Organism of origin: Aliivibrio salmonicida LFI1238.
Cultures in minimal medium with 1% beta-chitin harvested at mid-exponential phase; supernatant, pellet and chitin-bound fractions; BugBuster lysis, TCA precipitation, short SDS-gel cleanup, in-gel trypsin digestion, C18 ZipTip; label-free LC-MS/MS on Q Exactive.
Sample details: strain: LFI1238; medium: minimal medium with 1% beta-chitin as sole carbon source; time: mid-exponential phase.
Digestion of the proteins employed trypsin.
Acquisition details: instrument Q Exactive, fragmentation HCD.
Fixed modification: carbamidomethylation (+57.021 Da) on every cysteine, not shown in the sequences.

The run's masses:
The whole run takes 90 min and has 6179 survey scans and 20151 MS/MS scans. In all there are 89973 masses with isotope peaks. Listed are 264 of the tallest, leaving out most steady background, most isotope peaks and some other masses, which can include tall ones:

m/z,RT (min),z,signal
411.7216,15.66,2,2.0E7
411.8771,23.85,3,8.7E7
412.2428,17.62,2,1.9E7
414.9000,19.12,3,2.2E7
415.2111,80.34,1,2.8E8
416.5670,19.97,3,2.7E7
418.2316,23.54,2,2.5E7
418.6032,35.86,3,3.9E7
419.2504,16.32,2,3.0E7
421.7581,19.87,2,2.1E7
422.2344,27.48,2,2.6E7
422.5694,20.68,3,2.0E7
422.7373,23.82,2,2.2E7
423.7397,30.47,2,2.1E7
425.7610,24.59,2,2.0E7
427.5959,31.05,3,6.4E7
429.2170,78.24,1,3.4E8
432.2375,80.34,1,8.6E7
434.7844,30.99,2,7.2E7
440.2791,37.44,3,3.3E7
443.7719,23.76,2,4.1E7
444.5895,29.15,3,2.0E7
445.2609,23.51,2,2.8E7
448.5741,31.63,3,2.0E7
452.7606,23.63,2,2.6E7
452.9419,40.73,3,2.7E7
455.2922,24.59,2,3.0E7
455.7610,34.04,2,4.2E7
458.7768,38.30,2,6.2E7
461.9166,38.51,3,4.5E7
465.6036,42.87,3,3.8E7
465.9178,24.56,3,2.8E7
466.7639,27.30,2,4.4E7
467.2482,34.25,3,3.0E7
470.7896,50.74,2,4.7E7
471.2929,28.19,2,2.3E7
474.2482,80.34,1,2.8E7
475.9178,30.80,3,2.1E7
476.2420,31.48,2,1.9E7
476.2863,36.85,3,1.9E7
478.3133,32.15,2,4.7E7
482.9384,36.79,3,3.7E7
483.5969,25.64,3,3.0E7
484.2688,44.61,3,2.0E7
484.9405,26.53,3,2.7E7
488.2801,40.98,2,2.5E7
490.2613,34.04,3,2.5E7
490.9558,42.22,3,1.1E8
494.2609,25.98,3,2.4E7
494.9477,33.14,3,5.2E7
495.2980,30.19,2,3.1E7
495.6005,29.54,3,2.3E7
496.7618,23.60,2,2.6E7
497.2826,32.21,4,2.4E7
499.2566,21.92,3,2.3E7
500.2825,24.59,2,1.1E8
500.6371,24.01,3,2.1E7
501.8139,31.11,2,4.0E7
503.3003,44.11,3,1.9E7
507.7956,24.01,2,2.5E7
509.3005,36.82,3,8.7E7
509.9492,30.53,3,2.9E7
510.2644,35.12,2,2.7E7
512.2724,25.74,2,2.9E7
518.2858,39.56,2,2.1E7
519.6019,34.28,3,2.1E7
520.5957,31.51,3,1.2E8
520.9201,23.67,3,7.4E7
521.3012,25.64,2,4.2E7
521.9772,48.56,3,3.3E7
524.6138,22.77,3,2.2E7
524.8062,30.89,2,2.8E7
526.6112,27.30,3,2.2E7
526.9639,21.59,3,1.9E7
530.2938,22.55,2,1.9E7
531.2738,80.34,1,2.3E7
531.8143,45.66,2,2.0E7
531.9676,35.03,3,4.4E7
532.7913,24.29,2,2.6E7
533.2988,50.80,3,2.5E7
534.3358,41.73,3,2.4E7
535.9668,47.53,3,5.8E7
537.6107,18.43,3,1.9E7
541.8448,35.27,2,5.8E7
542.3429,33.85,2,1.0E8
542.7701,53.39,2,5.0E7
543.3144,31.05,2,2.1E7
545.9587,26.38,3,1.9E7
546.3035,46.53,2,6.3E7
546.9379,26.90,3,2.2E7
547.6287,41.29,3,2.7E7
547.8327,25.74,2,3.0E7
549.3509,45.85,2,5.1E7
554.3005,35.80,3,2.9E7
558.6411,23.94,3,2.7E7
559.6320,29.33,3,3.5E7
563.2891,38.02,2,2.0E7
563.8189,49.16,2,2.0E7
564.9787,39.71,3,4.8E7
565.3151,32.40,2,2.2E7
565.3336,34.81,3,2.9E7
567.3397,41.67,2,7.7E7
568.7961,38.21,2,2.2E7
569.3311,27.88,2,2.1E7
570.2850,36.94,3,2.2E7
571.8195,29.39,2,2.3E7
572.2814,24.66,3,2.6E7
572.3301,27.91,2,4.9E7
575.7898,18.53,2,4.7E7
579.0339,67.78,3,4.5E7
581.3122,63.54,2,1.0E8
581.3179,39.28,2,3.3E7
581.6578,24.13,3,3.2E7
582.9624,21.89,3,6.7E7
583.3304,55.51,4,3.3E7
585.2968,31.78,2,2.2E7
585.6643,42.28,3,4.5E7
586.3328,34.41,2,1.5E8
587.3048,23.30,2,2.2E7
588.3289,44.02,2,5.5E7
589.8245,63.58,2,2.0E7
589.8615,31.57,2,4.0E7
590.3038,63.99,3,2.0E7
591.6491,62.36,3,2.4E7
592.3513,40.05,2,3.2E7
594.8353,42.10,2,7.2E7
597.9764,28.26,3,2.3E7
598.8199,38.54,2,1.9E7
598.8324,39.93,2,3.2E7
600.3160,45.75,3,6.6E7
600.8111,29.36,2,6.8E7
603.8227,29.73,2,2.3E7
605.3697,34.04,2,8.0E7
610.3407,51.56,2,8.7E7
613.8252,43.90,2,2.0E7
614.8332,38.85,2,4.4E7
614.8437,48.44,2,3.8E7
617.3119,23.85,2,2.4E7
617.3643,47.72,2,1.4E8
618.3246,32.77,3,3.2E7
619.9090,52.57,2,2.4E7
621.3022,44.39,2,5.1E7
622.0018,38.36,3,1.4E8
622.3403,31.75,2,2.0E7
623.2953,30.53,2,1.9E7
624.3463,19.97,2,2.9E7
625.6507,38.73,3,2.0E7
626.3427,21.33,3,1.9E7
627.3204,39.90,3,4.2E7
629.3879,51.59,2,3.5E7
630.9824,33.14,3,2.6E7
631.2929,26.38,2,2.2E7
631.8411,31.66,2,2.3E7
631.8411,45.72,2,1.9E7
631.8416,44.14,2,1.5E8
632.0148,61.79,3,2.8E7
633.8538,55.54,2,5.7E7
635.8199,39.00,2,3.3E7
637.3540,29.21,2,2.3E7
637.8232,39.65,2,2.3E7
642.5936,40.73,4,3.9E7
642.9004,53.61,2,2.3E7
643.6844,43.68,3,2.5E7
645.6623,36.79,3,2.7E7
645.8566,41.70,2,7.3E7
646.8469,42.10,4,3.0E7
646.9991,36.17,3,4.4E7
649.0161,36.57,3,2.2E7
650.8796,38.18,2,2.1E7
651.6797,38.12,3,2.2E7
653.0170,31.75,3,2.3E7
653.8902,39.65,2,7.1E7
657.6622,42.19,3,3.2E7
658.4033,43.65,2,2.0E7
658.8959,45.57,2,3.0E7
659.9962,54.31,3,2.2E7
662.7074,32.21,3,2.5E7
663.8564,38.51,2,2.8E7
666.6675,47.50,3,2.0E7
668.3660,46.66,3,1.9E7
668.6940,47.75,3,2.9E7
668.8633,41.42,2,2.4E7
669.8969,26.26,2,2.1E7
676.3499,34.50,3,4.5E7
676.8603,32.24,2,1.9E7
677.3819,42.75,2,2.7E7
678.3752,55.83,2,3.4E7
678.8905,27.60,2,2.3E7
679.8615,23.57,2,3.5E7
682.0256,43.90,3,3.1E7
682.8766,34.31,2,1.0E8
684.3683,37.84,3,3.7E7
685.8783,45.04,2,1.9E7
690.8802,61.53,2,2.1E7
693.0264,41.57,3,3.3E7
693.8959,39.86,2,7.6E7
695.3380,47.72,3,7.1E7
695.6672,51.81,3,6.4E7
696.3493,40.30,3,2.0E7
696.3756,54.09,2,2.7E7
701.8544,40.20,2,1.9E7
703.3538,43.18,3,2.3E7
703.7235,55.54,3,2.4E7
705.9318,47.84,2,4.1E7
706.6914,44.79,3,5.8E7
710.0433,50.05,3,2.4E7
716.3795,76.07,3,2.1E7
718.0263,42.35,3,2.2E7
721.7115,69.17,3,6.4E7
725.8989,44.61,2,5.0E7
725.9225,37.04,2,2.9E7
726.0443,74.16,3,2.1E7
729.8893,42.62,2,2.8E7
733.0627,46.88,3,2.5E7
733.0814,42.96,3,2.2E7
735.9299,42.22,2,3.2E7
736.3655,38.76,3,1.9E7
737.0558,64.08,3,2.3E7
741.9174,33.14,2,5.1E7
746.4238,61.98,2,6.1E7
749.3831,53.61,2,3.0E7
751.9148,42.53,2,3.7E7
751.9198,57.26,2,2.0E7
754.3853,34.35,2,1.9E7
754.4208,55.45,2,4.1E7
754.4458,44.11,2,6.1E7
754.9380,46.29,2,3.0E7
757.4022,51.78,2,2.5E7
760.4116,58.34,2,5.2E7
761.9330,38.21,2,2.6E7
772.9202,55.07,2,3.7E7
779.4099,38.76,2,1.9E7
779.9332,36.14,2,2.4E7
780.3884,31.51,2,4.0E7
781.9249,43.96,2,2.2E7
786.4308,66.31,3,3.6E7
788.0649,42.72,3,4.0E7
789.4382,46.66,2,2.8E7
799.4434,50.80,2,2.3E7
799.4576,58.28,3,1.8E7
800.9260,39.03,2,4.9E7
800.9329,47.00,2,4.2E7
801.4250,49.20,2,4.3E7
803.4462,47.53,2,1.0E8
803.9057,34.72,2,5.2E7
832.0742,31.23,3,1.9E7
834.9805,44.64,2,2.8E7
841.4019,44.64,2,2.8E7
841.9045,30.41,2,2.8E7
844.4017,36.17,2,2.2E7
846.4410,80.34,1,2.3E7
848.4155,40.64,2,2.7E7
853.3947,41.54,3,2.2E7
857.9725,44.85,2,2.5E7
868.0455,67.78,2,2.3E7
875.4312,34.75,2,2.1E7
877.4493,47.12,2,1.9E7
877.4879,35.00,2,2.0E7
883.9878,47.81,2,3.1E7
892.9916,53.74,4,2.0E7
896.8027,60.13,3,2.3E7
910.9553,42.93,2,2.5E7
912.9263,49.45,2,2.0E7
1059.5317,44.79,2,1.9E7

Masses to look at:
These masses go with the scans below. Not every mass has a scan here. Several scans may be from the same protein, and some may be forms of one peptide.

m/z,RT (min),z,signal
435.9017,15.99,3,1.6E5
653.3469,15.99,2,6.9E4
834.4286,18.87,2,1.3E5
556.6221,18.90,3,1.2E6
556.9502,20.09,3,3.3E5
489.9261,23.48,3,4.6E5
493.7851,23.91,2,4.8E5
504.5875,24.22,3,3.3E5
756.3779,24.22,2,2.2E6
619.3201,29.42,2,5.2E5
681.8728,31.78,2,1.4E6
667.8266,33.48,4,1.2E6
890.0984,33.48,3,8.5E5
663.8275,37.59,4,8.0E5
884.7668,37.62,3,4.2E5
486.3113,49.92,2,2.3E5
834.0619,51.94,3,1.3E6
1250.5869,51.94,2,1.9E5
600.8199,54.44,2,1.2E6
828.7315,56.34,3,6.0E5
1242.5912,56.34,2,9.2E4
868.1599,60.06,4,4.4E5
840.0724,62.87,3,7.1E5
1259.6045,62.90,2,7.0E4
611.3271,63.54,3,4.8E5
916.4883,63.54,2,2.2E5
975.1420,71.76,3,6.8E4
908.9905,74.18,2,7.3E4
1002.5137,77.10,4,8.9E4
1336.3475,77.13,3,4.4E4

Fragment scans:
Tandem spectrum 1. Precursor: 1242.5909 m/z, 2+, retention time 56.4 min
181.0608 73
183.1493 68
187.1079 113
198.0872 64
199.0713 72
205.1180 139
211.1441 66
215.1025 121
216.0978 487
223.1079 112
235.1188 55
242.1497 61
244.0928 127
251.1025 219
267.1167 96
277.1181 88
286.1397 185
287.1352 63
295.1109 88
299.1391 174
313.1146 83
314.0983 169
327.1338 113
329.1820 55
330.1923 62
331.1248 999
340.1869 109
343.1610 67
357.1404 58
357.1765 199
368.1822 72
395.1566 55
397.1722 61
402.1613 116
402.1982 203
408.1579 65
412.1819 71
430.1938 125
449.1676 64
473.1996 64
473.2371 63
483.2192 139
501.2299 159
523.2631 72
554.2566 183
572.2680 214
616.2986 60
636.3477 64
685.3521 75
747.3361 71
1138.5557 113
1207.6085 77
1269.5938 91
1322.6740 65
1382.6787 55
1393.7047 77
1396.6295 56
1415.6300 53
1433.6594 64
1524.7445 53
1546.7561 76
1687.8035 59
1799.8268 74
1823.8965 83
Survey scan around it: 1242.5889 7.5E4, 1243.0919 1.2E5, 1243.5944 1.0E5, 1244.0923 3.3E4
Assignment: SQDVAAINTAVHPLEFEMYYSV - 90%
Protein: Glutamine synthetase (glnA, B6EGQ9)
Peaks accounted for:
183.1493  internal PL-CO
187.1079  y2-H2O
198.0872  b2-H2O
199.0713  b2-NH3
205.1180  y2
211.1441  internal PL
215.1025  internal DV
216.0978  b2
223.1079  internal YS-CO
235.1188  internal HP
242.1497  internal VAA
244.0928  internal QD
251.1025  internal YS
267.1167  internal MY-CO
277.1181  internal EF
286.1397  internal DVA
287.1352  internal NTA
295.1109  internal MY
299.1391  internal YY-CO
313.1146  b3-H2O
314.0983  b3-NH3
327.1338  internal YY
329.1820  internal INT
331.1248  b3
340.1869  internal PLE
343.1610  internal QDV
357.1765  internal DVAA
368.1822  y3
402.1982  a4
408.1579  internal FEM
412.1819  b4-H2O
430.1938  b4
473.2371  a5
483.2192  b5-H2O
501.2299  b5
554.2566  b6-H2O
572.2680  b6
616.2986  internal PLEFE
685.3521  b7
747.3361  internal PLEFEM
1207.6085  b12
1396.6295  y11-H2O
1799.8268  y15

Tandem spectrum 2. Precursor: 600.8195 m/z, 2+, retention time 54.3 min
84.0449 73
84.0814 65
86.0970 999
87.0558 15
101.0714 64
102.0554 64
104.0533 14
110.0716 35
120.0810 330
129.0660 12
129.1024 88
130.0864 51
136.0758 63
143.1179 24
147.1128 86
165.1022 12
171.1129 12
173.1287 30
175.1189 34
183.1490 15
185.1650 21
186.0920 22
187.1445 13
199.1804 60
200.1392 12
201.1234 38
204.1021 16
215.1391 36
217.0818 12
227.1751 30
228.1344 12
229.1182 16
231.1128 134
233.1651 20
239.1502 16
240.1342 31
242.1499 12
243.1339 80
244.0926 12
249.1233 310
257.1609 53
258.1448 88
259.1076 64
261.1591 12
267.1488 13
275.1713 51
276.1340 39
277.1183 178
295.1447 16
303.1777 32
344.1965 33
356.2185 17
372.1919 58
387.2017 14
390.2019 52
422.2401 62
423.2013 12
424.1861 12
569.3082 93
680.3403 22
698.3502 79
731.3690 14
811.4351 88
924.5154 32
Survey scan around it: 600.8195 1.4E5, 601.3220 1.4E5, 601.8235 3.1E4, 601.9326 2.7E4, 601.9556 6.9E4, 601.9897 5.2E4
Assignment: EFILEFFQK - 99%
Protein: Ribonuclease R (rnr, B6EMP8)
Peaks accounted for:
84.0449  imm(E-H2O)
84.0814  imm(K-NH3)
86.0970  imm(L/I)
101.0714  imm(Q)
102.0554  a1
120.0810  imm(F)
129.1024  y1-H2O
130.0864  y1-NH3
147.1128  y1
199.1804  internal IL-CO
215.1391  internal LE-CO
227.1751  internal IL
233.1651  internal FI-CO
243.1339  internal LE
249.1233  a2
257.1609  y2-H2O
258.1448  y2-NH3
259.1076  b2-H2O
261.1591  internal FI
267.1488  internal FF-CO
275.1713  y2
276.1340  internal FQ
277.1183  b2
295.1447  internal FF
356.2185  internal ILE
372.1919  b3-H2O
390.2019  b3
422.2401  y3
423.2013  internal FFQ
424.1861  internal EFF
569.3082  y4
680.3403  y5-H2O
698.3502  y5
811.4351  y6
924.5154  y7

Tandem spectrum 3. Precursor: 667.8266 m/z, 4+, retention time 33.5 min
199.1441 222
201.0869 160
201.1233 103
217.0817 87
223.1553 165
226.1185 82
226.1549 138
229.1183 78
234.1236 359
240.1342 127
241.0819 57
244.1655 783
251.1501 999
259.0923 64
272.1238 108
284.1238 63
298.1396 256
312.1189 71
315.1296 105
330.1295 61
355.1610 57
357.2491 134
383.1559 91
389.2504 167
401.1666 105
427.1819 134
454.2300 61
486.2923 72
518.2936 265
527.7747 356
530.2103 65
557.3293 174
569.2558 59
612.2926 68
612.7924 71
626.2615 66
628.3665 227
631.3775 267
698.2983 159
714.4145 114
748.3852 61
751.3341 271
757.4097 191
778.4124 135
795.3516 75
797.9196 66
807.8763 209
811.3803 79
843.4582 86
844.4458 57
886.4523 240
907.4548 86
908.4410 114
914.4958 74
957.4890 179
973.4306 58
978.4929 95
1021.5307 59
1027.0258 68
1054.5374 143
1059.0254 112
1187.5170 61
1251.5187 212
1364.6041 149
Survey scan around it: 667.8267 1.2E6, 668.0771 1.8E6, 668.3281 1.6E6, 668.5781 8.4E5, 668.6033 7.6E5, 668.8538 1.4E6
Assignment: IHPGEAM[Oxidation]DKDLYDLPAEEAAEIPK - 99%
Protein: Glutamine synthetase (glnA, B6EGQ9)
Peaks accounted for:
201.0869  internal EA
201.1233  internal DL-CO
223.1553  a2
226.1549  y2-H2O
229.1183  internal DL
241.0819  internal EE-H2O
244.1655  y2
251.1501  b2
259.0923  internal EE
272.1238  internal EAA
284.1238  internal PGE
298.1396  internal PAE
312.1189  internal AEE-H2O
330.1295  internal AEE
355.1610  internal PGEA
357.2491  y3
401.1666  internal AEEA
427.1819  internal PAEE
486.2923  y4
527.7747  y10++
557.3293  y5
569.2558  internal PAEEAA
612.2926  b11++
612.7924  b11++ iso1
628.3665  y6
751.3341  b13++
757.4097  y7
807.8763  b14++
886.4523  y8
957.4890  y9
1054.5374  y10
Probable second peptide in the scan: VVVEKPQVEVKDEDVAEM[Oxidation]LETLR, 4+, precursor 668.60. Ions: b2 199.1441, y3 389.2504, y4 518.2936, y5 631.3775, y6 778.4124, y7 907.4548, y8 978.4929

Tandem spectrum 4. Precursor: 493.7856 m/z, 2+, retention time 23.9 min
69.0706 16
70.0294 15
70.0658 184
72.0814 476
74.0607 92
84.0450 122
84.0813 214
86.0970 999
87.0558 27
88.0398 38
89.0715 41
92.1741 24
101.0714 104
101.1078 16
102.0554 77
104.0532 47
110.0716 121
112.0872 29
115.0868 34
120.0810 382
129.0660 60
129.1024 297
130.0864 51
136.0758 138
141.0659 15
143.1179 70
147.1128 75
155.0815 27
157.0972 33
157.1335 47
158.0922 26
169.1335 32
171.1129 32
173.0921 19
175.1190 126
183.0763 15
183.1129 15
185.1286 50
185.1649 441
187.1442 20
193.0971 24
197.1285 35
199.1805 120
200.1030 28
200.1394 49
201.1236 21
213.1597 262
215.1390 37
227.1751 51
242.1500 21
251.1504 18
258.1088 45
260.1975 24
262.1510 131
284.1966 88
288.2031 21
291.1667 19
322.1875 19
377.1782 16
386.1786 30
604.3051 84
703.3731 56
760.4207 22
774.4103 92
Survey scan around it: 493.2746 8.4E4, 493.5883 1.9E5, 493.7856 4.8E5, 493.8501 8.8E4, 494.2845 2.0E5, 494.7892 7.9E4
Assignment: VLAVNLDSR - 99%
Protein: Ribonuclease R (rnr, B6EMP8)
Peaks accounted for:
72.0814  imm(V)
86.0970  imm(L/I)
87.0558  imm(N)
88.0398  imm(D)
112.0872  imm(R-NH3)
143.1179  internal AV-CO
157.1335  internal LA-CO
158.0922  y1-NH3
171.1129  internal AV
175.1190  y1
185.1286  internal LA
185.1649  a2
213.1597  b2
262.1510  y2
284.1966  b3
377.1782  y3
604.3051  y5
703.3731  y6
774.4103  y7

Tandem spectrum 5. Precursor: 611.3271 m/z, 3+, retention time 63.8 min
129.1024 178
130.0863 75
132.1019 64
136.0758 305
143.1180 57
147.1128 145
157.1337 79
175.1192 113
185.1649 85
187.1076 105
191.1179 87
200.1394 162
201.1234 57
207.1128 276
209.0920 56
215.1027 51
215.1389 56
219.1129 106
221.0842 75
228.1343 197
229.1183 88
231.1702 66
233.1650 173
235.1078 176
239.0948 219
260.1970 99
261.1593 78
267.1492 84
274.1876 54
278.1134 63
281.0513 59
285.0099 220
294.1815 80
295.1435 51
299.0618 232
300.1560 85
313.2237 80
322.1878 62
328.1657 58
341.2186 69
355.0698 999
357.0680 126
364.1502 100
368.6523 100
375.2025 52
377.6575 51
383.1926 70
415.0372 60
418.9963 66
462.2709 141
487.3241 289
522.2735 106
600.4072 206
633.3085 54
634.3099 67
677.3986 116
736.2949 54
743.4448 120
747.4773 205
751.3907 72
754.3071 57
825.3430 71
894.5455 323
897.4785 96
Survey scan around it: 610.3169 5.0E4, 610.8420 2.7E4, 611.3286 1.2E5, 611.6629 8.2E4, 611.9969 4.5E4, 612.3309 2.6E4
Assignment: YGGLSEM[Oxidation]AIFFIGGIIK - 99%
Protein: Glutamine synthetase (glnA, B6EGQ9)
Peaks accounted for:
129.1024  y1-H2O
130.0863  y1-NH3
136.0758  imm(Y)
147.1128  y1
228.1343  internal GGL
260.1970  y2
278.1134  b3
341.2186  internal IGGI
375.2025  internal FIGG
487.3241  y5
600.4072  y6
736.2949  b7-H2O
747.4773  y7
754.3071  b7
825.3430  b8
894.5455  y8

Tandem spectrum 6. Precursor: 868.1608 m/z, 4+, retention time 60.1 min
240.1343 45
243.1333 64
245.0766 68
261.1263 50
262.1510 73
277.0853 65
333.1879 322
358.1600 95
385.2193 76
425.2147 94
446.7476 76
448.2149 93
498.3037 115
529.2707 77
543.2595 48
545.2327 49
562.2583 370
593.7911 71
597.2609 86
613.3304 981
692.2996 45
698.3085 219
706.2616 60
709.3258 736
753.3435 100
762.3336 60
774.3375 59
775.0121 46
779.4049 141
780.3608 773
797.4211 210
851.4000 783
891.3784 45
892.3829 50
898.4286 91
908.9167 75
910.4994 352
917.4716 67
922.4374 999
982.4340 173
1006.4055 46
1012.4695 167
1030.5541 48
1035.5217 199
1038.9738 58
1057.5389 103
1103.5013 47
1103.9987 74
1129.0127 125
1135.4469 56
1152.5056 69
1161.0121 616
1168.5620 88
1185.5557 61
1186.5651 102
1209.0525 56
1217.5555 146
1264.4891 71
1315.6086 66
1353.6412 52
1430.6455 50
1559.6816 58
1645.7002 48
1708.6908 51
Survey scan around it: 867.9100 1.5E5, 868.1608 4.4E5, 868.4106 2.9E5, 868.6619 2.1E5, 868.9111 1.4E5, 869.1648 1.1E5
Assignment: not identified

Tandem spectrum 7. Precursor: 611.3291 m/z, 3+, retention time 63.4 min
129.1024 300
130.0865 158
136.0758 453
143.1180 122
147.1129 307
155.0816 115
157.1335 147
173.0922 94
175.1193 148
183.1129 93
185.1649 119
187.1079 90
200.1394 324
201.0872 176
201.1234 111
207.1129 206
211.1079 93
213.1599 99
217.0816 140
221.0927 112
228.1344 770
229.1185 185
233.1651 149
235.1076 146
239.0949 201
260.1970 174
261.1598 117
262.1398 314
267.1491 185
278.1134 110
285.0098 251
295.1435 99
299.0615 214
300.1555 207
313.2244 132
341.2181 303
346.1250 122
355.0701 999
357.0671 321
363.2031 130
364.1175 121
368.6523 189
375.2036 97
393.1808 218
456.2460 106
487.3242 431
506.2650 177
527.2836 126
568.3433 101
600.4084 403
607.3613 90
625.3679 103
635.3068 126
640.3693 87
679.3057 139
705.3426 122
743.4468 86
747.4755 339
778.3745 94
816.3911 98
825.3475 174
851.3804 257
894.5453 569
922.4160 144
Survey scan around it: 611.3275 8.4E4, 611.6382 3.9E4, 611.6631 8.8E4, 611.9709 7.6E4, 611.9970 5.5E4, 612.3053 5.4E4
The same precursor as scan 5 and at about the same time. Recurring here: that scan's b3, b8, y1, y2, y5, y6, y7 and y8.
Assignment: YGGLSEM[Oxidation]AIFFIGGIIK - 99%
Protein: Glutamine synthetase (glnA, B6EGQ9)
Peaks accounted for:
129.1024  y1-H2O
130.0865  y1-NH3
136.0758  imm(Y)
147.1129  y1
221.0927  b2
260.1970  y2
278.1134  b3
364.1175  internal SEM[Oxidation]
375.2036  internal FIGG
487.3242  y5
600.4084  y6
747.4755  y7
825.3475  b8
894.5453  y8
Probable second peptide in the scan: LNLVEAAAEASEELMDK, 3+, precursor 611.64. Ions: b2 228.1344, y2 262.1398, b3 341.2181, y3 393.1808, y4 506.2650, y5 635.3068, b6 640.3693, y7 851.3804, y8 922.4160

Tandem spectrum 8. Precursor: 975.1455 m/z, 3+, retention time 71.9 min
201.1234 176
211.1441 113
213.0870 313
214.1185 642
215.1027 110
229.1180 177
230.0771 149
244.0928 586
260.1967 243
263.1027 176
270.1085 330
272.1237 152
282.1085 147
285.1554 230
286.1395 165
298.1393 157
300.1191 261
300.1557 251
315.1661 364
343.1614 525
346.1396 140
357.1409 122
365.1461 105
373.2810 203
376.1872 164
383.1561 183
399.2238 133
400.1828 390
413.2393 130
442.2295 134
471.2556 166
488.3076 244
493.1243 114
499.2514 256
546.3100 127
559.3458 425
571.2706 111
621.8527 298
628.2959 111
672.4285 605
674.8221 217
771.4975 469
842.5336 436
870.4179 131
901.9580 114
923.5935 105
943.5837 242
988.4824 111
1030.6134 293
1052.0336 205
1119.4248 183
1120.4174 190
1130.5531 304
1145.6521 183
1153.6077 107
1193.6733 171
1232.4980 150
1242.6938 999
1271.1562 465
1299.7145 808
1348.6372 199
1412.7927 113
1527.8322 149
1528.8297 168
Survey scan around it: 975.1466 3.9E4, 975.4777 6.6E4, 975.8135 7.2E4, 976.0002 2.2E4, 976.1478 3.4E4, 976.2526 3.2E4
Assignment: none found
Seems to contain ions of: AGDVVDTFIDNLVPLLDKGDIIIDGGNTNFPDTNRR, 4+, precursor 975.75. Ions: b3 244.0928, b4 343.1614, b5 442.2295, y4 546.3100, y12 1348.6372

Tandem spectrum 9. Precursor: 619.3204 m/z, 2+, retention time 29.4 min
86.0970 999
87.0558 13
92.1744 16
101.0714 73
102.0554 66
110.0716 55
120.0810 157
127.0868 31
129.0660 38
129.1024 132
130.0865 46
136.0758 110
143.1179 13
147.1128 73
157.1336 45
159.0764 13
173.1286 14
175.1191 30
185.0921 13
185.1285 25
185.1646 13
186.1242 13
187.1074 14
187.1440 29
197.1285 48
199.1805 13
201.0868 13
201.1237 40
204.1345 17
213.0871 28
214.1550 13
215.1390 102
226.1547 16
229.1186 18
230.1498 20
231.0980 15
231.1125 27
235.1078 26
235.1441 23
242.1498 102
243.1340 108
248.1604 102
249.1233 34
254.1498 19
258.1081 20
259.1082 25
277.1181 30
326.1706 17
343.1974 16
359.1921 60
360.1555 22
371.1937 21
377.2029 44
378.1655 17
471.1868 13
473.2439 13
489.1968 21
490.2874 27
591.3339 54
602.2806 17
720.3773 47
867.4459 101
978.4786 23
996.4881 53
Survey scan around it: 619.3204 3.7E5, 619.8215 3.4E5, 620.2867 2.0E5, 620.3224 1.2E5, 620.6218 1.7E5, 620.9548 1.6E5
Assignment: GAIEFETIETK - 99%
Protein: Ribonuclease R (rnr, B6EMP8)
Peaks accounted for:
86.0970  imm(L/I)
101.0714  a2
102.0554  imm(E)
120.0810  imm(F)
129.0660  b2
129.1024  y1-H2O
130.0865  y1-NH3
147.1128  y1
157.1336  internal AI-CO
185.1285  internal AI
187.1440  internal TI-CO
197.1285  internal TI-H2O
213.0871  internal ET-H2O
214.1550  a3
215.1390  internal TI
230.1498  y2-H2O
231.0980  internal ET
242.1498  b3
243.1340  internal IE
248.1604  y2
249.1233  internal EF-CO
259.1082  internal EF-H2O
277.1181  internal EF
343.1974  a4
359.1921  y3-H2O
360.1555  internal FET-H2O
371.1937  b4
377.2029  y3
378.1655  internal FET
490.2874  y4
591.3339  y5
720.3773  y6
867.4459  y7
978.4786  y8-H2O
996.4881  y8

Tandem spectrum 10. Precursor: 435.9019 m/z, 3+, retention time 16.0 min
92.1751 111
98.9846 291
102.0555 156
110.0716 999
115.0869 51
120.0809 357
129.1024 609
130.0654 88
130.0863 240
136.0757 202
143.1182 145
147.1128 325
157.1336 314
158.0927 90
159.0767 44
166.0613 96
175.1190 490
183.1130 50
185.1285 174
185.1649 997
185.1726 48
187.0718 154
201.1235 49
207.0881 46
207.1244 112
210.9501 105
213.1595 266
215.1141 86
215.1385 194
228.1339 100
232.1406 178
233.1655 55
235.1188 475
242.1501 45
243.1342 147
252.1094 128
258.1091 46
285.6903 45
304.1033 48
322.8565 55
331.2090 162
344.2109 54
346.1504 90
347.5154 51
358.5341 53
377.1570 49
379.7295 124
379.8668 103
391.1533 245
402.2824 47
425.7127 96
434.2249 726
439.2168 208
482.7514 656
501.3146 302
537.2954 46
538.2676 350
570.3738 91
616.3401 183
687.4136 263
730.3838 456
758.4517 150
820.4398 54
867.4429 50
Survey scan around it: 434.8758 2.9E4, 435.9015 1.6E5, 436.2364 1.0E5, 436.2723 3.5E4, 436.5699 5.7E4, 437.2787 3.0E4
Assignment: VLEPHNDGIVGR - 99%
Protein: Ribonuclease R (rnr, B6EMP8)
Peaks accounted for:
102.0555  imm(E)
110.0716  imm(H)
158.0927  y1-NH3
175.1190  y1
185.1649  a2
207.1244  internal PH-CO
213.1595  b2
215.1141  y2-NH3
215.1385  internal LE-CO
232.1406  y2
235.1188  internal PH
243.1342  internal LE
252.1094  internal HN
331.2090  y3
425.7127  y8-NH3++
434.2249  y8++
482.7514  y9++
501.3146  y5
538.2676  y10-H2O++
616.3401  y6
730.3838  y7
867.4429  y8
Probable second peptide in the scan: IAGLDVKR, 2+, precursor 436.27. Ions: b2 185.1285, b3 242.1501, y3 402.2824, y6 687.4136, y7 758.4517

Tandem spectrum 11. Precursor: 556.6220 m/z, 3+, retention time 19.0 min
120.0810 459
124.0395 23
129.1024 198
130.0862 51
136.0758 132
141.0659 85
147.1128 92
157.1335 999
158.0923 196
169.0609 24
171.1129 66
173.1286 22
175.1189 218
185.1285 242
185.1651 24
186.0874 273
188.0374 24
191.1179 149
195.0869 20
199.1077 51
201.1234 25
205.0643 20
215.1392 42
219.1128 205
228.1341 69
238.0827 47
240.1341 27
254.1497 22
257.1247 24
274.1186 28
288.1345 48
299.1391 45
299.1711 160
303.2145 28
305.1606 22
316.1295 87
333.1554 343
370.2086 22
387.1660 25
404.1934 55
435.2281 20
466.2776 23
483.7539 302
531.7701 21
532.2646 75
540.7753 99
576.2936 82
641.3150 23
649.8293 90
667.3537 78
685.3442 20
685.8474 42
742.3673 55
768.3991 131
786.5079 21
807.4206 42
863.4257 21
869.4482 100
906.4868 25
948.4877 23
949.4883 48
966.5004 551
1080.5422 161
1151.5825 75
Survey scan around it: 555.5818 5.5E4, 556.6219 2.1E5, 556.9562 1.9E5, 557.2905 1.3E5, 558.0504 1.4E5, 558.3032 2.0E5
Assignment: AINAFANPTTNSYKR - 99%
Protein: Glutamine synthetase (glnA, B6EGQ9)
Peaks accounted for:
120.0810  imm(F)
136.0758  imm(Y)
157.1335  a2
158.0923  y1-NH3
171.1129  internal PT-CO
175.1189  y1
185.1285  b2
186.0874  internal NA
191.1179  internal AF-CO
199.1077  internal PT
219.1128  internal AF
228.1341  internal IN
299.1711  b3
303.2145  y2
333.1554  internal NAF
370.2086  b4
404.1934  internal NAFA
435.2281  y7++
466.2776  y3
483.7539  y8++
531.7701  y9-H2O++
532.2646  y9-NH3++
540.7753  y9++
576.2936  y10++
641.3150  y11-NH3++
649.8293  y11++
667.3537  y5
685.3442  y12++
742.3673  y13++
768.3991  y6
869.4482  y7
948.4877  y8-H2O
966.5004  y8
1080.5422  y9
1151.5825  y10

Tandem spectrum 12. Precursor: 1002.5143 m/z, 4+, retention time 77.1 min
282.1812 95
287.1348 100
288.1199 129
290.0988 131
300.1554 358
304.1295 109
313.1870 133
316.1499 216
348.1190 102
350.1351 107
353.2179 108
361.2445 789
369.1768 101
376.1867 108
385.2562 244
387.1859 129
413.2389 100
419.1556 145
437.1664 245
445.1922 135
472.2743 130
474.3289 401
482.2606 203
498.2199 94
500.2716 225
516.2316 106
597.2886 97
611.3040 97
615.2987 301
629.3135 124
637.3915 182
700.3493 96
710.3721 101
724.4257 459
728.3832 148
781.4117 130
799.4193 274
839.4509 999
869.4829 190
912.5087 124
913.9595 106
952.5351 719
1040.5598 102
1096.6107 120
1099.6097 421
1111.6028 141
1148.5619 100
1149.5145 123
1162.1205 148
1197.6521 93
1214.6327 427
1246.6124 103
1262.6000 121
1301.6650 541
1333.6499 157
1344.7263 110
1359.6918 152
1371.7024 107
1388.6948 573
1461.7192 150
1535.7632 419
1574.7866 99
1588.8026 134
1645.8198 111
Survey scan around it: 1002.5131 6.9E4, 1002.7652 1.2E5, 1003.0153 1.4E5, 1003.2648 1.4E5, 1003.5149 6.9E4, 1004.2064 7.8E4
Assignment: VAESLDIALQALDSDREFLTAGGVFSSDFIDSYITLK - 99%
Protein: Glutamine synthetase (glnA, B6EGQ9)
Peaks accounted for:
287.1348  internal TAGG
288.1199  internal AES
290.0988  internal SSD
300.1554  b3
313.1870  internal ALQ
316.1499  internal SLD
350.1351  internal SDF
361.2445  y3
369.1768  b4-H2O
376.1867  internal DFI
387.1859  b4
413.2389  internal LDIA
437.1664  internal FSSD
445.1922  internal ESLD
472.2743  a5
474.3289  y4
482.2606  b5-H2O
500.2716  b5
597.2886  b6-H2O
615.2987  b6
637.3915  y5
710.3721  b7-H2O
724.4257  y6
728.3832  b7
781.4117  b8-H2O
799.4193  b8
839.4509  y7
912.5087  b9
913.9595  b17++
952.5351  y8
1040.5598  b10
1099.6097  y9
1111.6028  b11
1214.6327  y10
1301.6650  y11
1388.6948  y12
1535.7632  y13

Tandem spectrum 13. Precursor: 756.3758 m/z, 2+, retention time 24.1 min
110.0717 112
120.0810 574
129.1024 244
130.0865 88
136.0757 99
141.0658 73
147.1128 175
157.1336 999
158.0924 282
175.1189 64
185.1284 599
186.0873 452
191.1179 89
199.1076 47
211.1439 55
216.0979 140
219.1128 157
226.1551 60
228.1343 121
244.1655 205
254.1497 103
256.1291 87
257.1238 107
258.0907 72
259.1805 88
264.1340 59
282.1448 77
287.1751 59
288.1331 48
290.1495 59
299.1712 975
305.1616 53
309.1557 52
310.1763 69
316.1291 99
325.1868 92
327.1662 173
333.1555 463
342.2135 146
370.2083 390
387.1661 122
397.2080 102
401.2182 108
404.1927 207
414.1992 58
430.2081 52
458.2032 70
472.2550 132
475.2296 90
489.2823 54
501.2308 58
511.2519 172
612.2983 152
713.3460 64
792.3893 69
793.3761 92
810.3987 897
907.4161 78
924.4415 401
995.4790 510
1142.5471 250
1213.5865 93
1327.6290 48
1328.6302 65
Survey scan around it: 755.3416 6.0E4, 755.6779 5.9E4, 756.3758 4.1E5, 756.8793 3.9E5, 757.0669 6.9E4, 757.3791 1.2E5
Against scan 11, the neutral mass is about 156.11 Da lighter. Recurring here: that scan's b2, b3 and b4. Moved by the same mass: scan 11's y2 to 147.1128 (y1 here), y3 to 310.1763 (y2 here), y5 to 511.2519 (y4 here), y6 to 612.2983 (y5 here), y7 to 713.3460 (y6 here).
Assignment: AINAFANPTTNSYK - 99%
Protein: Glutamine synthetase (glnA, B6EGQ9)
Peaks accounted for:
120.0810  imm(F)
129.1024  y1-H2O
130.0865  y1-NH3
136.0757  imm(Y)
147.1128  y1
157.1336  a2
158.0924  internal NA-CO
185.1284  b2
186.0873  internal NA
191.1179  internal AF-CO
199.1076  internal PT
216.0979  internal TN
219.1128  internal AF
228.1343  internal IN
282.1448  b3-NH3
290.1495  internal AFA
299.1712  b3
310.1763  y2
333.1555  internal NAF
342.2135  a4
370.2083  b4
397.2080  y3
404.1927  internal NAFA
414.1992  internal NPTT
430.2081  internal FANP
501.2308  internal PTTNS
511.2519  y4
612.2983  y5
713.3460  y6
792.3893  y7-H2O
793.3761  y7-NH3
810.3987  y7
907.4161  y8-NH3
924.4415  y8
995.4790  y9
1142.5471  y10
1213.5865  y11
1327.6290  y12
1328.6302  y12 iso1

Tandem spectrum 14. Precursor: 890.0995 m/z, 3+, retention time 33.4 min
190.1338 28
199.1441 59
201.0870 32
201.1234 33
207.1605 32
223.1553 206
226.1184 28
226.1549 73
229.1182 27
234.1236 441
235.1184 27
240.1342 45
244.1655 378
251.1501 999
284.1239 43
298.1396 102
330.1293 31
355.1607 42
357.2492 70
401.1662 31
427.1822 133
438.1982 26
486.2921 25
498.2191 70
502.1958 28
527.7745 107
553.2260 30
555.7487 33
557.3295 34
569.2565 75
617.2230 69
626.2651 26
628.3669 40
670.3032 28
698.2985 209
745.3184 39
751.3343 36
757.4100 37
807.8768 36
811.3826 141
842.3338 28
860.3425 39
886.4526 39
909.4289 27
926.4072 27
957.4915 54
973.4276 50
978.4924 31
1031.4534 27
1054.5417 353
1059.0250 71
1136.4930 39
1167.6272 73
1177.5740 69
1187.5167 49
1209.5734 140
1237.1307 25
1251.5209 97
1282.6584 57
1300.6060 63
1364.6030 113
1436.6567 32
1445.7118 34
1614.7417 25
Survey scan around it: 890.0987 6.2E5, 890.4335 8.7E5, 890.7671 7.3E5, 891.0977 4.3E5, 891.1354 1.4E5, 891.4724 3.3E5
Same neutral mass as scan 3, in a different charge state and at about the same time. Recurring here: that scan's y4, y5, y6, y7, y8, y9, y10 and y10++.
Assignment: IHPGEAM[Oxidation]DKDLYDLPAEEAAEIPK - 99%
Protein: Glutamine synthetase (glnA, B6EGQ9)
Peaks accounted for:
201.0870  internal EA
201.1234  internal DL-CO
223.1553  a2
226.1549  y2-H2O
229.1182  internal DL
235.1184  internal HP
244.1655  y2
251.1501  b2
284.1239  internal PGE
298.1396  internal PAE
330.1293  internal AEE
355.1607  internal PGEA
357.2492  y3
401.1662  internal AEEA
427.1822  internal PAEE
486.2921  y4
498.2191  internal PAEEA
502.1958  internal PGEAM[Oxidation]
527.7745  y10++
555.7487  b10++
557.3295  y5
569.2565  internal PAEEAA
617.2230  internal PGEAM[Oxidation]D
628.3669  y6
751.3343  b13++
757.4100  y7
807.8768  b14++
886.4526  y8
957.4915  y9
1054.5417  y10
1167.6272  y11
1177.5740  y22-CH4SO++
1209.5734  y22++
1282.6584  y12
1445.7118  y13
1614.7417  b14

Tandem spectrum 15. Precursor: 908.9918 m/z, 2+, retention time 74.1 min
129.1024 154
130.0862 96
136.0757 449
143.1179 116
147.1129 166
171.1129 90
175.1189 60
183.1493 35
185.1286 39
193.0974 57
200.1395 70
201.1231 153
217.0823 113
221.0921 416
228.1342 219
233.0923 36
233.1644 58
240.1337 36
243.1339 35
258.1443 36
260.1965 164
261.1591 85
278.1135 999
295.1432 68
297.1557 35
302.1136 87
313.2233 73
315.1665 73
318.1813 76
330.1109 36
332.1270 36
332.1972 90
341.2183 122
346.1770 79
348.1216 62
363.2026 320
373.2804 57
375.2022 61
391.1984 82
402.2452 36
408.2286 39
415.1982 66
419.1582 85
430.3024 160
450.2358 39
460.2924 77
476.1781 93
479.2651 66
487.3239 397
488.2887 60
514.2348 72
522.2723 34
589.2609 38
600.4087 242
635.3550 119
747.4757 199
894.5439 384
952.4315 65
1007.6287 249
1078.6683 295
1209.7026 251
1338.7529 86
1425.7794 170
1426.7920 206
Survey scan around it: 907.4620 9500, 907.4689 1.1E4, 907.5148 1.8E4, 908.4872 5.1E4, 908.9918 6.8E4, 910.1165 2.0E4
Assignment: YGGLSEMAIFFIGGIIK at M+1 - 99%
Protein: Glutamine synthetase (glnA, B6EGQ9)
Peaks accounted for:
129.1024  y1-H2O
130.0862  y1-NH3
136.0757  imm(Y)
143.1179  internal GL-CO
147.1129  y1
171.1129  internal GL
185.1286  internal AI
193.0974  a2
201.1231  internal LS
217.0823  internal SE
221.0921  b2
228.1342  internal GGL
233.1644  internal IF-CO
240.1337  internal GLS-H2O
258.1443  internal GLS
260.1965  y2
261.1591  internal IF
278.1135  b3
295.1432  internal FF
315.1665  internal GGLS
318.1813  internal FIG
330.1109  internal SEM-H2O
332.1270  internal EMA
332.1972  internal AIF
341.2183  internal IGGI
348.1216  internal SEM
363.2026  a4
373.2804  y3
375.2022  internal FIGG
391.1984  b4
408.2286  internal IFF
419.1582  internal SEMA
430.3024  y4
479.2651  internal AIFF
487.3239  y5
589.2609  b6-H2O
600.4087  y6
747.4757  y7
894.5439  y8
1007.6287  y9
1078.6683  y10
1209.7026  y11
1338.7529  y12
1425.7794  y13
1426.7920  y13 iso1

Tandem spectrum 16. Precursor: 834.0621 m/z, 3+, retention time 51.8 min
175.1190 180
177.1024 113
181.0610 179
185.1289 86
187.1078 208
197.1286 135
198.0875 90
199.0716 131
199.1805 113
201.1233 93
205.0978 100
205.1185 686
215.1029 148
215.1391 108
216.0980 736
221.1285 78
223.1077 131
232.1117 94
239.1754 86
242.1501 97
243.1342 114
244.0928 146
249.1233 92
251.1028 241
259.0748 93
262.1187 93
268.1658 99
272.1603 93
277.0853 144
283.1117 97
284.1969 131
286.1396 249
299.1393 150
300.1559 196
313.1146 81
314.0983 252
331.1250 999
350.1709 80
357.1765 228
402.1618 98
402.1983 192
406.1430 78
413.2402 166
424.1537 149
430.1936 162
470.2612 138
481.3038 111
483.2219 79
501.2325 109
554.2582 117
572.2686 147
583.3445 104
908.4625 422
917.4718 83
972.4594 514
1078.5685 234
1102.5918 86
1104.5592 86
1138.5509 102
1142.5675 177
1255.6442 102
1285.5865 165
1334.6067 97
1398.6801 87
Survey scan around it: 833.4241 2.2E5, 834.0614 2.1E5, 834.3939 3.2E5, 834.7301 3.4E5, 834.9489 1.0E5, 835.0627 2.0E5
Relative to scan 1, this peptide measures about 16.00 Da heavier. Shared peaks include scan 1's b2, b3, b4, b5, b6 and y2.
Assignment: SQDVAAINTAVHPLEFEM[Oxidation]YYSV - 90%
Protein: Glutamine synthetase (glnA, B6EGQ9)
Peaks accounted for:
187.1078  y2-H2O
198.0875  b2-H2O
199.0716  b2-NH3
205.1185  y2
216.0980  b2
242.1501  internal VAA
272.1603  internal TAV
286.1396  internal DVA
313.1146  b3-H2O
314.0983  b3-NH3
331.1250  b3
350.1709  y3-H2O
357.1765  internal DVAA
402.1983  a4
406.1430  internal FEM[Oxidation]-H2O
424.1537  internal FEM[Oxidation]
430.1936  b4
483.2219  b5-H2O
501.2325  b5
554.2582  b6-H2O
572.2686  b6

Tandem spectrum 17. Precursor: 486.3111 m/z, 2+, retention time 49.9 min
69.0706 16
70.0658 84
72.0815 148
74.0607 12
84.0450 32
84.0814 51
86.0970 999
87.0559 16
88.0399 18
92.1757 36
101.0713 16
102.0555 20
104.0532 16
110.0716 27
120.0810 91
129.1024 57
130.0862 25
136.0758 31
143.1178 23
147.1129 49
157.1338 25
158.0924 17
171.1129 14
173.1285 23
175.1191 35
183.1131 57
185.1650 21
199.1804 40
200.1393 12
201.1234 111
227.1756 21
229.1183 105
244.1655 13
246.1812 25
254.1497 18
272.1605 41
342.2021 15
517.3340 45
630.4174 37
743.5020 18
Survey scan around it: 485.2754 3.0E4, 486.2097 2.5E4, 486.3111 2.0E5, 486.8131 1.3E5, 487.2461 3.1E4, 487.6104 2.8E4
Assignment: LDILSALVK - 99%
Protein: Uncharacterized protein (VSAL_p320_21, B6ET63)
Peaks accounted for:
72.0815  imm(V)
84.0814  imm(K-NH3)
86.0970  imm(L/I)
88.0399  imm(D)
129.1024  y1-H2O
130.0862  y1-NH3
147.1129  y1
199.1804  internal IL-CO
201.1234  a2
227.1756  internal IL
229.1183  b2
246.1812  y2
254.1497  internal LSA-H2O
272.1605  internal LSA
342.2021  b3
517.3340  y5
630.4174  y6
743.5020  y7

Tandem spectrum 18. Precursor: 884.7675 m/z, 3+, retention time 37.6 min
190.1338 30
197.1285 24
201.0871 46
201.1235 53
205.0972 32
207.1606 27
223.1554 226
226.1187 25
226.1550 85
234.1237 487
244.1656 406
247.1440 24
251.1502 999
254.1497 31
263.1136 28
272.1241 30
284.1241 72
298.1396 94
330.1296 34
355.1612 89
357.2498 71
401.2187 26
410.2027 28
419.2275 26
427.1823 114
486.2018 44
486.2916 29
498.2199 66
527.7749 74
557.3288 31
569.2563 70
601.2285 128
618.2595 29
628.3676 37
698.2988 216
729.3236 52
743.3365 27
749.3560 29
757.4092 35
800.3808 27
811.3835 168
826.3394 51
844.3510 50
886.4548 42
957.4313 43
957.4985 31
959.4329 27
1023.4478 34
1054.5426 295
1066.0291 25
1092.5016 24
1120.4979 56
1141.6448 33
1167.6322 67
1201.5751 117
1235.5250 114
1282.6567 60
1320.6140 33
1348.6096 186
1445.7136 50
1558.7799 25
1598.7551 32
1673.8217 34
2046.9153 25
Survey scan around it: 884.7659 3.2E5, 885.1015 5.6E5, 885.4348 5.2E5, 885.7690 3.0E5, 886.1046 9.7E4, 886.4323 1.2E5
Compared with scan 14, the neutral mass is about 16.00 Da lighter. Recurring here: scan 14's y7, y8, y9, y10, y10++, y11, y12 and y13. Moved by the same mass, divided by the ion's charge: that scan's b13++ to 743.3365, b14 to 1598.7551, y22++ to 1201.5751.
Assignment: IHPGEAMDKDLYDLPAEEAAEIPK - 99%
Protein: Glutamine synthetase (glnA, B6EGQ9)
Peaks accounted for:
201.0871  internal EA
223.1554  a2
226.1550  y2-H2O
244.1656  y2
251.1502  b2
272.1241  internal EAA
284.1241  internal PGE
298.1396  internal PAE
330.1296  internal AEE
355.1612  internal PGEA
357.2498  y3
427.1823  internal PAEE
486.2018  internal PGEAM
486.2916  y4
498.2199  internal PAEEA
527.7749  y10++
557.3288  y5
569.2563  internal PAEEAA
601.2285  internal PGEAMD
628.3676  y6
743.3365  b13++
757.4092  y7
886.4548  y8
957.4985  y9
1054.5426  y10
1167.6322  y11
1201.5751  y22++
1282.6567  y12
1445.7136  y13
1598.7551  b14
1673.8217  y15

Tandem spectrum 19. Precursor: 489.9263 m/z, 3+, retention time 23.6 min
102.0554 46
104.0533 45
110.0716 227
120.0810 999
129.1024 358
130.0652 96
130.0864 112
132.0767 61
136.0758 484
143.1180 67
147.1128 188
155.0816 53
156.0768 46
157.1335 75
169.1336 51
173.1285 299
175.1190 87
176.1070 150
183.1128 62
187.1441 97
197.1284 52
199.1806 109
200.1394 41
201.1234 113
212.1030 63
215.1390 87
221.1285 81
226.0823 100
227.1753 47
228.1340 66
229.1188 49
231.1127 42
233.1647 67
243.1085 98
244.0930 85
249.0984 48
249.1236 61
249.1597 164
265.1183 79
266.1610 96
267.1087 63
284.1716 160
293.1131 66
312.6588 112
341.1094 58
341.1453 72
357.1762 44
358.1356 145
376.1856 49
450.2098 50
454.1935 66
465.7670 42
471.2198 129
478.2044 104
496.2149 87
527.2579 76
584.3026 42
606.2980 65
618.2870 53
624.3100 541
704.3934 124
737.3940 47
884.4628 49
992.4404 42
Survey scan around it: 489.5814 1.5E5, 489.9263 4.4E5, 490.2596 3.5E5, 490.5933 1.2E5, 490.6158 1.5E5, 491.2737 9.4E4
Assignment: INQDIFIPNEHK - 99%
Protein: Ribonuclease R (rnr, B6EMP8)
Peaks accounted for:
102.0554  imm(E)
110.0716  imm(H)
120.0810  imm(F)
129.1024  y1-H2O
130.0864  y1-NH3
147.1128  y1
200.1394  a2
228.1340  b2
266.1610  y2-H2O
284.1716  y2
312.6588  y5++
341.1453  internal PNE
357.1762  internal QDI
358.1356  internal NQD
376.1856  internal DIF
454.1935  b4-NH3
471.2198  b4
478.2044  internal PNEH
527.2579  y4
584.3026  b5
606.2980  y5-H2O
624.3100  y5
737.3940  y6
884.4628  y7

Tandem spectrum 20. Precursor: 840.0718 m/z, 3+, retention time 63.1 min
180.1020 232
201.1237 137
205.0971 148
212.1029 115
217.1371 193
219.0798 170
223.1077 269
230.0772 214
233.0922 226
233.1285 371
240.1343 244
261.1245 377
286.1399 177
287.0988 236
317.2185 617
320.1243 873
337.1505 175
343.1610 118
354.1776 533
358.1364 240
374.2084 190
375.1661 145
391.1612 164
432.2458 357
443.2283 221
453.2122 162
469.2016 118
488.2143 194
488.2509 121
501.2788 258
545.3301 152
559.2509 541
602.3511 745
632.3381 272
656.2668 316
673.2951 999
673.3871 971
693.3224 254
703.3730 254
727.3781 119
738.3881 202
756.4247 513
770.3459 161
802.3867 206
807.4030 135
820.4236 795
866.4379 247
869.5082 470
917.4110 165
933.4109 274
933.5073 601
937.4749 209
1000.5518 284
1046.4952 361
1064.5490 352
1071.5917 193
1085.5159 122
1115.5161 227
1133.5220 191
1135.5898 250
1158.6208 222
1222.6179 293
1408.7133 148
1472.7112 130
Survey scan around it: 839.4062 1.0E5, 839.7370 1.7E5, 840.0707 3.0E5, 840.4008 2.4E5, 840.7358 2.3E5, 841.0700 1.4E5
Assignment: FGDPAANPYLSYSAMLM[Oxidation]AGLDGIK - 99%
Protein: Glutamine synthetase (glnA, B6EGQ9)
Peaks accounted for:
201.1237  internal LS
205.0971  b2
212.1029  internal NP
219.0798  internal M[Oxidation]A
233.1285  internal PY-CO
240.1343  internal PAA
261.1245  internal PY
286.1399  internal GLD
317.2185  y3
320.1243  b3
343.1610  internal GLDG
354.1776  internal PAAN
374.2084  internal PYL
375.1661  internal NPY
432.2458  y4
488.2143  b5
488.2509  internal NPYL
545.3301  y5
559.2509  b6
602.3511  y6
656.2668  b7-NH3
673.2951  b7
673.3871  y7
756.4247  y8-CH4SO
770.3459  b8
820.4236  y8
869.5082  y9-CH4SO
933.4109  b9
933.5073  y9
1000.5518  y10-CH4SO
1046.4952  b10
1064.5490  y10
1071.5917  y11-CH4SO
1115.5161  b11-H2O
1133.5220  b11
1135.5898  y11
1158.6208  y12-CH4SO
1222.6179  y12
1408.7133  y14-CH4SO
1472.7112  y14
Probable second peptide in the scan: NDGALGVITDFTDIM[Oxidation]AYAGNTAAAK, 3+, precursor 839.41. Ions: b2 230.0772, b3 287.0988, b4 358.1364, y7 632.3381, y8 703.3730, y9 866.4379, y10 937.4749

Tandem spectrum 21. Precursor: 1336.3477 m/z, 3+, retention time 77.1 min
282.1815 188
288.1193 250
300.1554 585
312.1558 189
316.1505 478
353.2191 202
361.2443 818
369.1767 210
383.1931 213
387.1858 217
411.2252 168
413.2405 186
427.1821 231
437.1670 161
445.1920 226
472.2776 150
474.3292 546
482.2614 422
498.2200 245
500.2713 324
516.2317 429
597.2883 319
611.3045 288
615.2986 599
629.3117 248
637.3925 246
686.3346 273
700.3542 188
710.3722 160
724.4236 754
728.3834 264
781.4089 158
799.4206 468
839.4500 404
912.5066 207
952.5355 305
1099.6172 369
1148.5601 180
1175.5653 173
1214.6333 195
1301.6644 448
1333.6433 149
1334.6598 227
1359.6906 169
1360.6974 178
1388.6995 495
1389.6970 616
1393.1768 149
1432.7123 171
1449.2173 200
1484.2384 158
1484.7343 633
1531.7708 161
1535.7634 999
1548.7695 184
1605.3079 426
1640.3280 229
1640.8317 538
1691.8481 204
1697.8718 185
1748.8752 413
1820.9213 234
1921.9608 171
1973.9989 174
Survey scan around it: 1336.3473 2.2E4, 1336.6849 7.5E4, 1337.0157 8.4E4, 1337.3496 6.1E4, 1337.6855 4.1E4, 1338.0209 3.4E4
Same neutral mass as scan 12, at another charge and at about the same time. Shared peaks include scan 12's y5, y6, y7, y8, y10, y11, y12 and y13.
Assignment: VAESLDIALQALDSDREFLTAGGVFSSDFIDSYITLK - 99%
Protein: Glutamine synthetase (glnA, B6EGQ9)
Peaks accounted for:
288.1193  internal AES
300.1554  b3
316.1505  internal SLD
361.2443  y3
369.1767  b4-H2O
387.1858  b4
411.2252  y7-H2O++
413.2405  internal LDIA
437.1670  internal FSSD
445.1920  internal ESLD
472.2776  a5
474.3292  y4
482.2614  b5-H2O
500.2713  b5
597.2883  b6-H2O
615.2986  b6
637.3925  y5
686.3346  y12-NH3++
710.3722  b7-H2O
724.4236  y6
728.3834  b7
781.4089  b8-H2O
799.4206  b8
839.4500  y7
912.5066  b9
952.5355  y8
1214.6333  y10
1301.6644  y11
1334.6598  y24++
1388.6995  y12
1389.6970  y12 iso1
1484.2384  y27++
1535.7634  y13
1640.3280  y30++
1640.8317  y30++ iso1
1691.8481  y15
1697.8718  b16
1748.8752  y16
1921.9608  b36-H2O++
1973.9989  b18

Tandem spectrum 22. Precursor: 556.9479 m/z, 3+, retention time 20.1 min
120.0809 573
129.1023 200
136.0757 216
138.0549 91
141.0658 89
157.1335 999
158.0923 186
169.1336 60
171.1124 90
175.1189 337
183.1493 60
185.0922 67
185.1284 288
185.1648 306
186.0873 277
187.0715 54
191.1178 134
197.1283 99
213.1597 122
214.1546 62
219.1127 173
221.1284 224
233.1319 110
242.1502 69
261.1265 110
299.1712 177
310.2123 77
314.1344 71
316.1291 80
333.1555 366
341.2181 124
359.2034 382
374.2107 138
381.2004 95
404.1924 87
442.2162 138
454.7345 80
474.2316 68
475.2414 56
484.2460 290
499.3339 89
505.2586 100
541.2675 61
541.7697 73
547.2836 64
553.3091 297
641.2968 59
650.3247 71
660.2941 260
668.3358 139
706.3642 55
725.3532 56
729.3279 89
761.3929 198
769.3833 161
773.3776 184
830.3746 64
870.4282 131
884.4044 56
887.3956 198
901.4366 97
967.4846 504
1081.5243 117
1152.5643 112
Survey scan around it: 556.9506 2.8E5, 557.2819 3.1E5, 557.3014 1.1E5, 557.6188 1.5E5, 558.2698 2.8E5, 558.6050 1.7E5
Relative to scan 11, this peptide measures about 0.98 Da heavier. Recurring here: that scan's b2, b3 and y1. Shifted by that mass, divided by the ion's charge: that scan's y5 to 668.3358, y6 to 769.3833, y7 to 870.4282, y8 to 967.4846, y8++ to 484.2460.
Assignment: AINAFANPTTN[Deamidated]SYKR - 99%
Protein: Glutamine synthetase (glnA, B6EGQ9)
Peaks accounted for:
120.0809  imm(F)
136.0757  imm(Y)
157.1335  a2
158.0923  y1-NH3
175.1189  y1
185.1284  b2
186.0873  internal NA
191.1178  internal AF-CO
219.1127  internal AF
299.1712  b3
333.1555  internal NAF
404.1924  internal NAFA
475.2414  y8-H2O++
484.2460  y8++
541.2675  y9++
541.7697  y9++ iso1
553.3091  y4
650.3247  y11++
668.3358  y5
769.3833  y6
870.4282  y7
967.4846  y8
1081.5243  y9
1152.5643  y10

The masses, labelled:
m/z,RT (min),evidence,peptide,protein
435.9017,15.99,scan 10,VLEPHNDGIVGR,rnr
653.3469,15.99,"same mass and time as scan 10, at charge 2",VLEPHNDGIVGR,rnr
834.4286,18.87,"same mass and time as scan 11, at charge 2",AINAFANPTTNSYKR,glnA
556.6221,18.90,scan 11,AINAFANPTTNSYKR,glnA
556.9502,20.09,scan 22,AINAFANPTTN[Deamidated]SYKR,glnA
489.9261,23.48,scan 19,INQDIFIPNEHK,rnr
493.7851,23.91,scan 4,VLAVNLDSR,rnr
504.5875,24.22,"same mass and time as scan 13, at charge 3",AINAFANPTTNSYK,glnA
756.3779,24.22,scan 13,AINAFANPTTNSYK,glnA
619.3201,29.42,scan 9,GAIEFETIETK,rnr
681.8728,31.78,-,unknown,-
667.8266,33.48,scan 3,IHPGEAM[Oxidation]DKDLYDLPAEEAAEIPK,glnA
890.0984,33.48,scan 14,IHPGEAM[Oxidation]DKDLYDLPAEEAAEIPK,glnA
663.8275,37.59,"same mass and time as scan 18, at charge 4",IHPGEAMDKDLYDLPAEEAAEIPK,glnA
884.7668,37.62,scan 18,IHPGEAMDKDLYDLPAEEAAEIPK,glnA
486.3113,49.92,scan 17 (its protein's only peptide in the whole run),LDILSALVK,Uncharacterized protein (B6ET63) (rests on one peptide)
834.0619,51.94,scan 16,SQDVAAINTAVHPLEFEM[Oxidation]YYSV,glnA
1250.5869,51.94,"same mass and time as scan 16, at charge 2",SQDVAAINTAVHPLEFEM[Oxidation]YYSV,glnA
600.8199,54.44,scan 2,EFILEFFQK,rnr
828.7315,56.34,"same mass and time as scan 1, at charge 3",SQDVAAINTAVHPLEFEMYYSV,glnA
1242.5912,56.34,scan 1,SQDVAAINTAVHPLEFEMYYSV,glnA
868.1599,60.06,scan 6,unknown,-
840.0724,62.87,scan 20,FGDPAANPYLSYSAMLM[Oxidation]AGLDGIK,glnA
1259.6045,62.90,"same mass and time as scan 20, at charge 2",FGDPAANPYLSYSAMLM[Oxidation]AGLDGIK,glnA
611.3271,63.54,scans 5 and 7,YGGLSEM[Oxidation]AIFFIGGIIK,glnA
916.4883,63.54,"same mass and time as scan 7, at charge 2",YGGLSEM[Oxidation]AIFFIGGIIK,glnA
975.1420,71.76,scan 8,unknown,-
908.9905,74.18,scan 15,YGGLSEMAIFFIGGIIK at M+1,glnA
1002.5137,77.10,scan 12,VAESLDIALQALDSDREFLTAGGVFSSDFIDSYITLK,glnA
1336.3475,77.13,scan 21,VAESLDIALQALDSDREFLTAGGVFSSDFIDSYITLK,glnA

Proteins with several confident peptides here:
- Scans 1, 3, 5, 7, 11, 12, 13, 14, 15, 16, 18, 20, 21 and 22: 7 peptides of Glutamine synthetase (glnA, B6EGQ9). These scans cover residues 288-304, 308-322, 361-384 and 387-469 of its 469 residues.
- Scans 2, 4, 9, 10 and 19: 5 peptides of Ribonuclease R (rnr, B6EMP8). These scans cover residues 26-34, 151-162, 179-190, 432-442 and 718-726 of its 833 residues.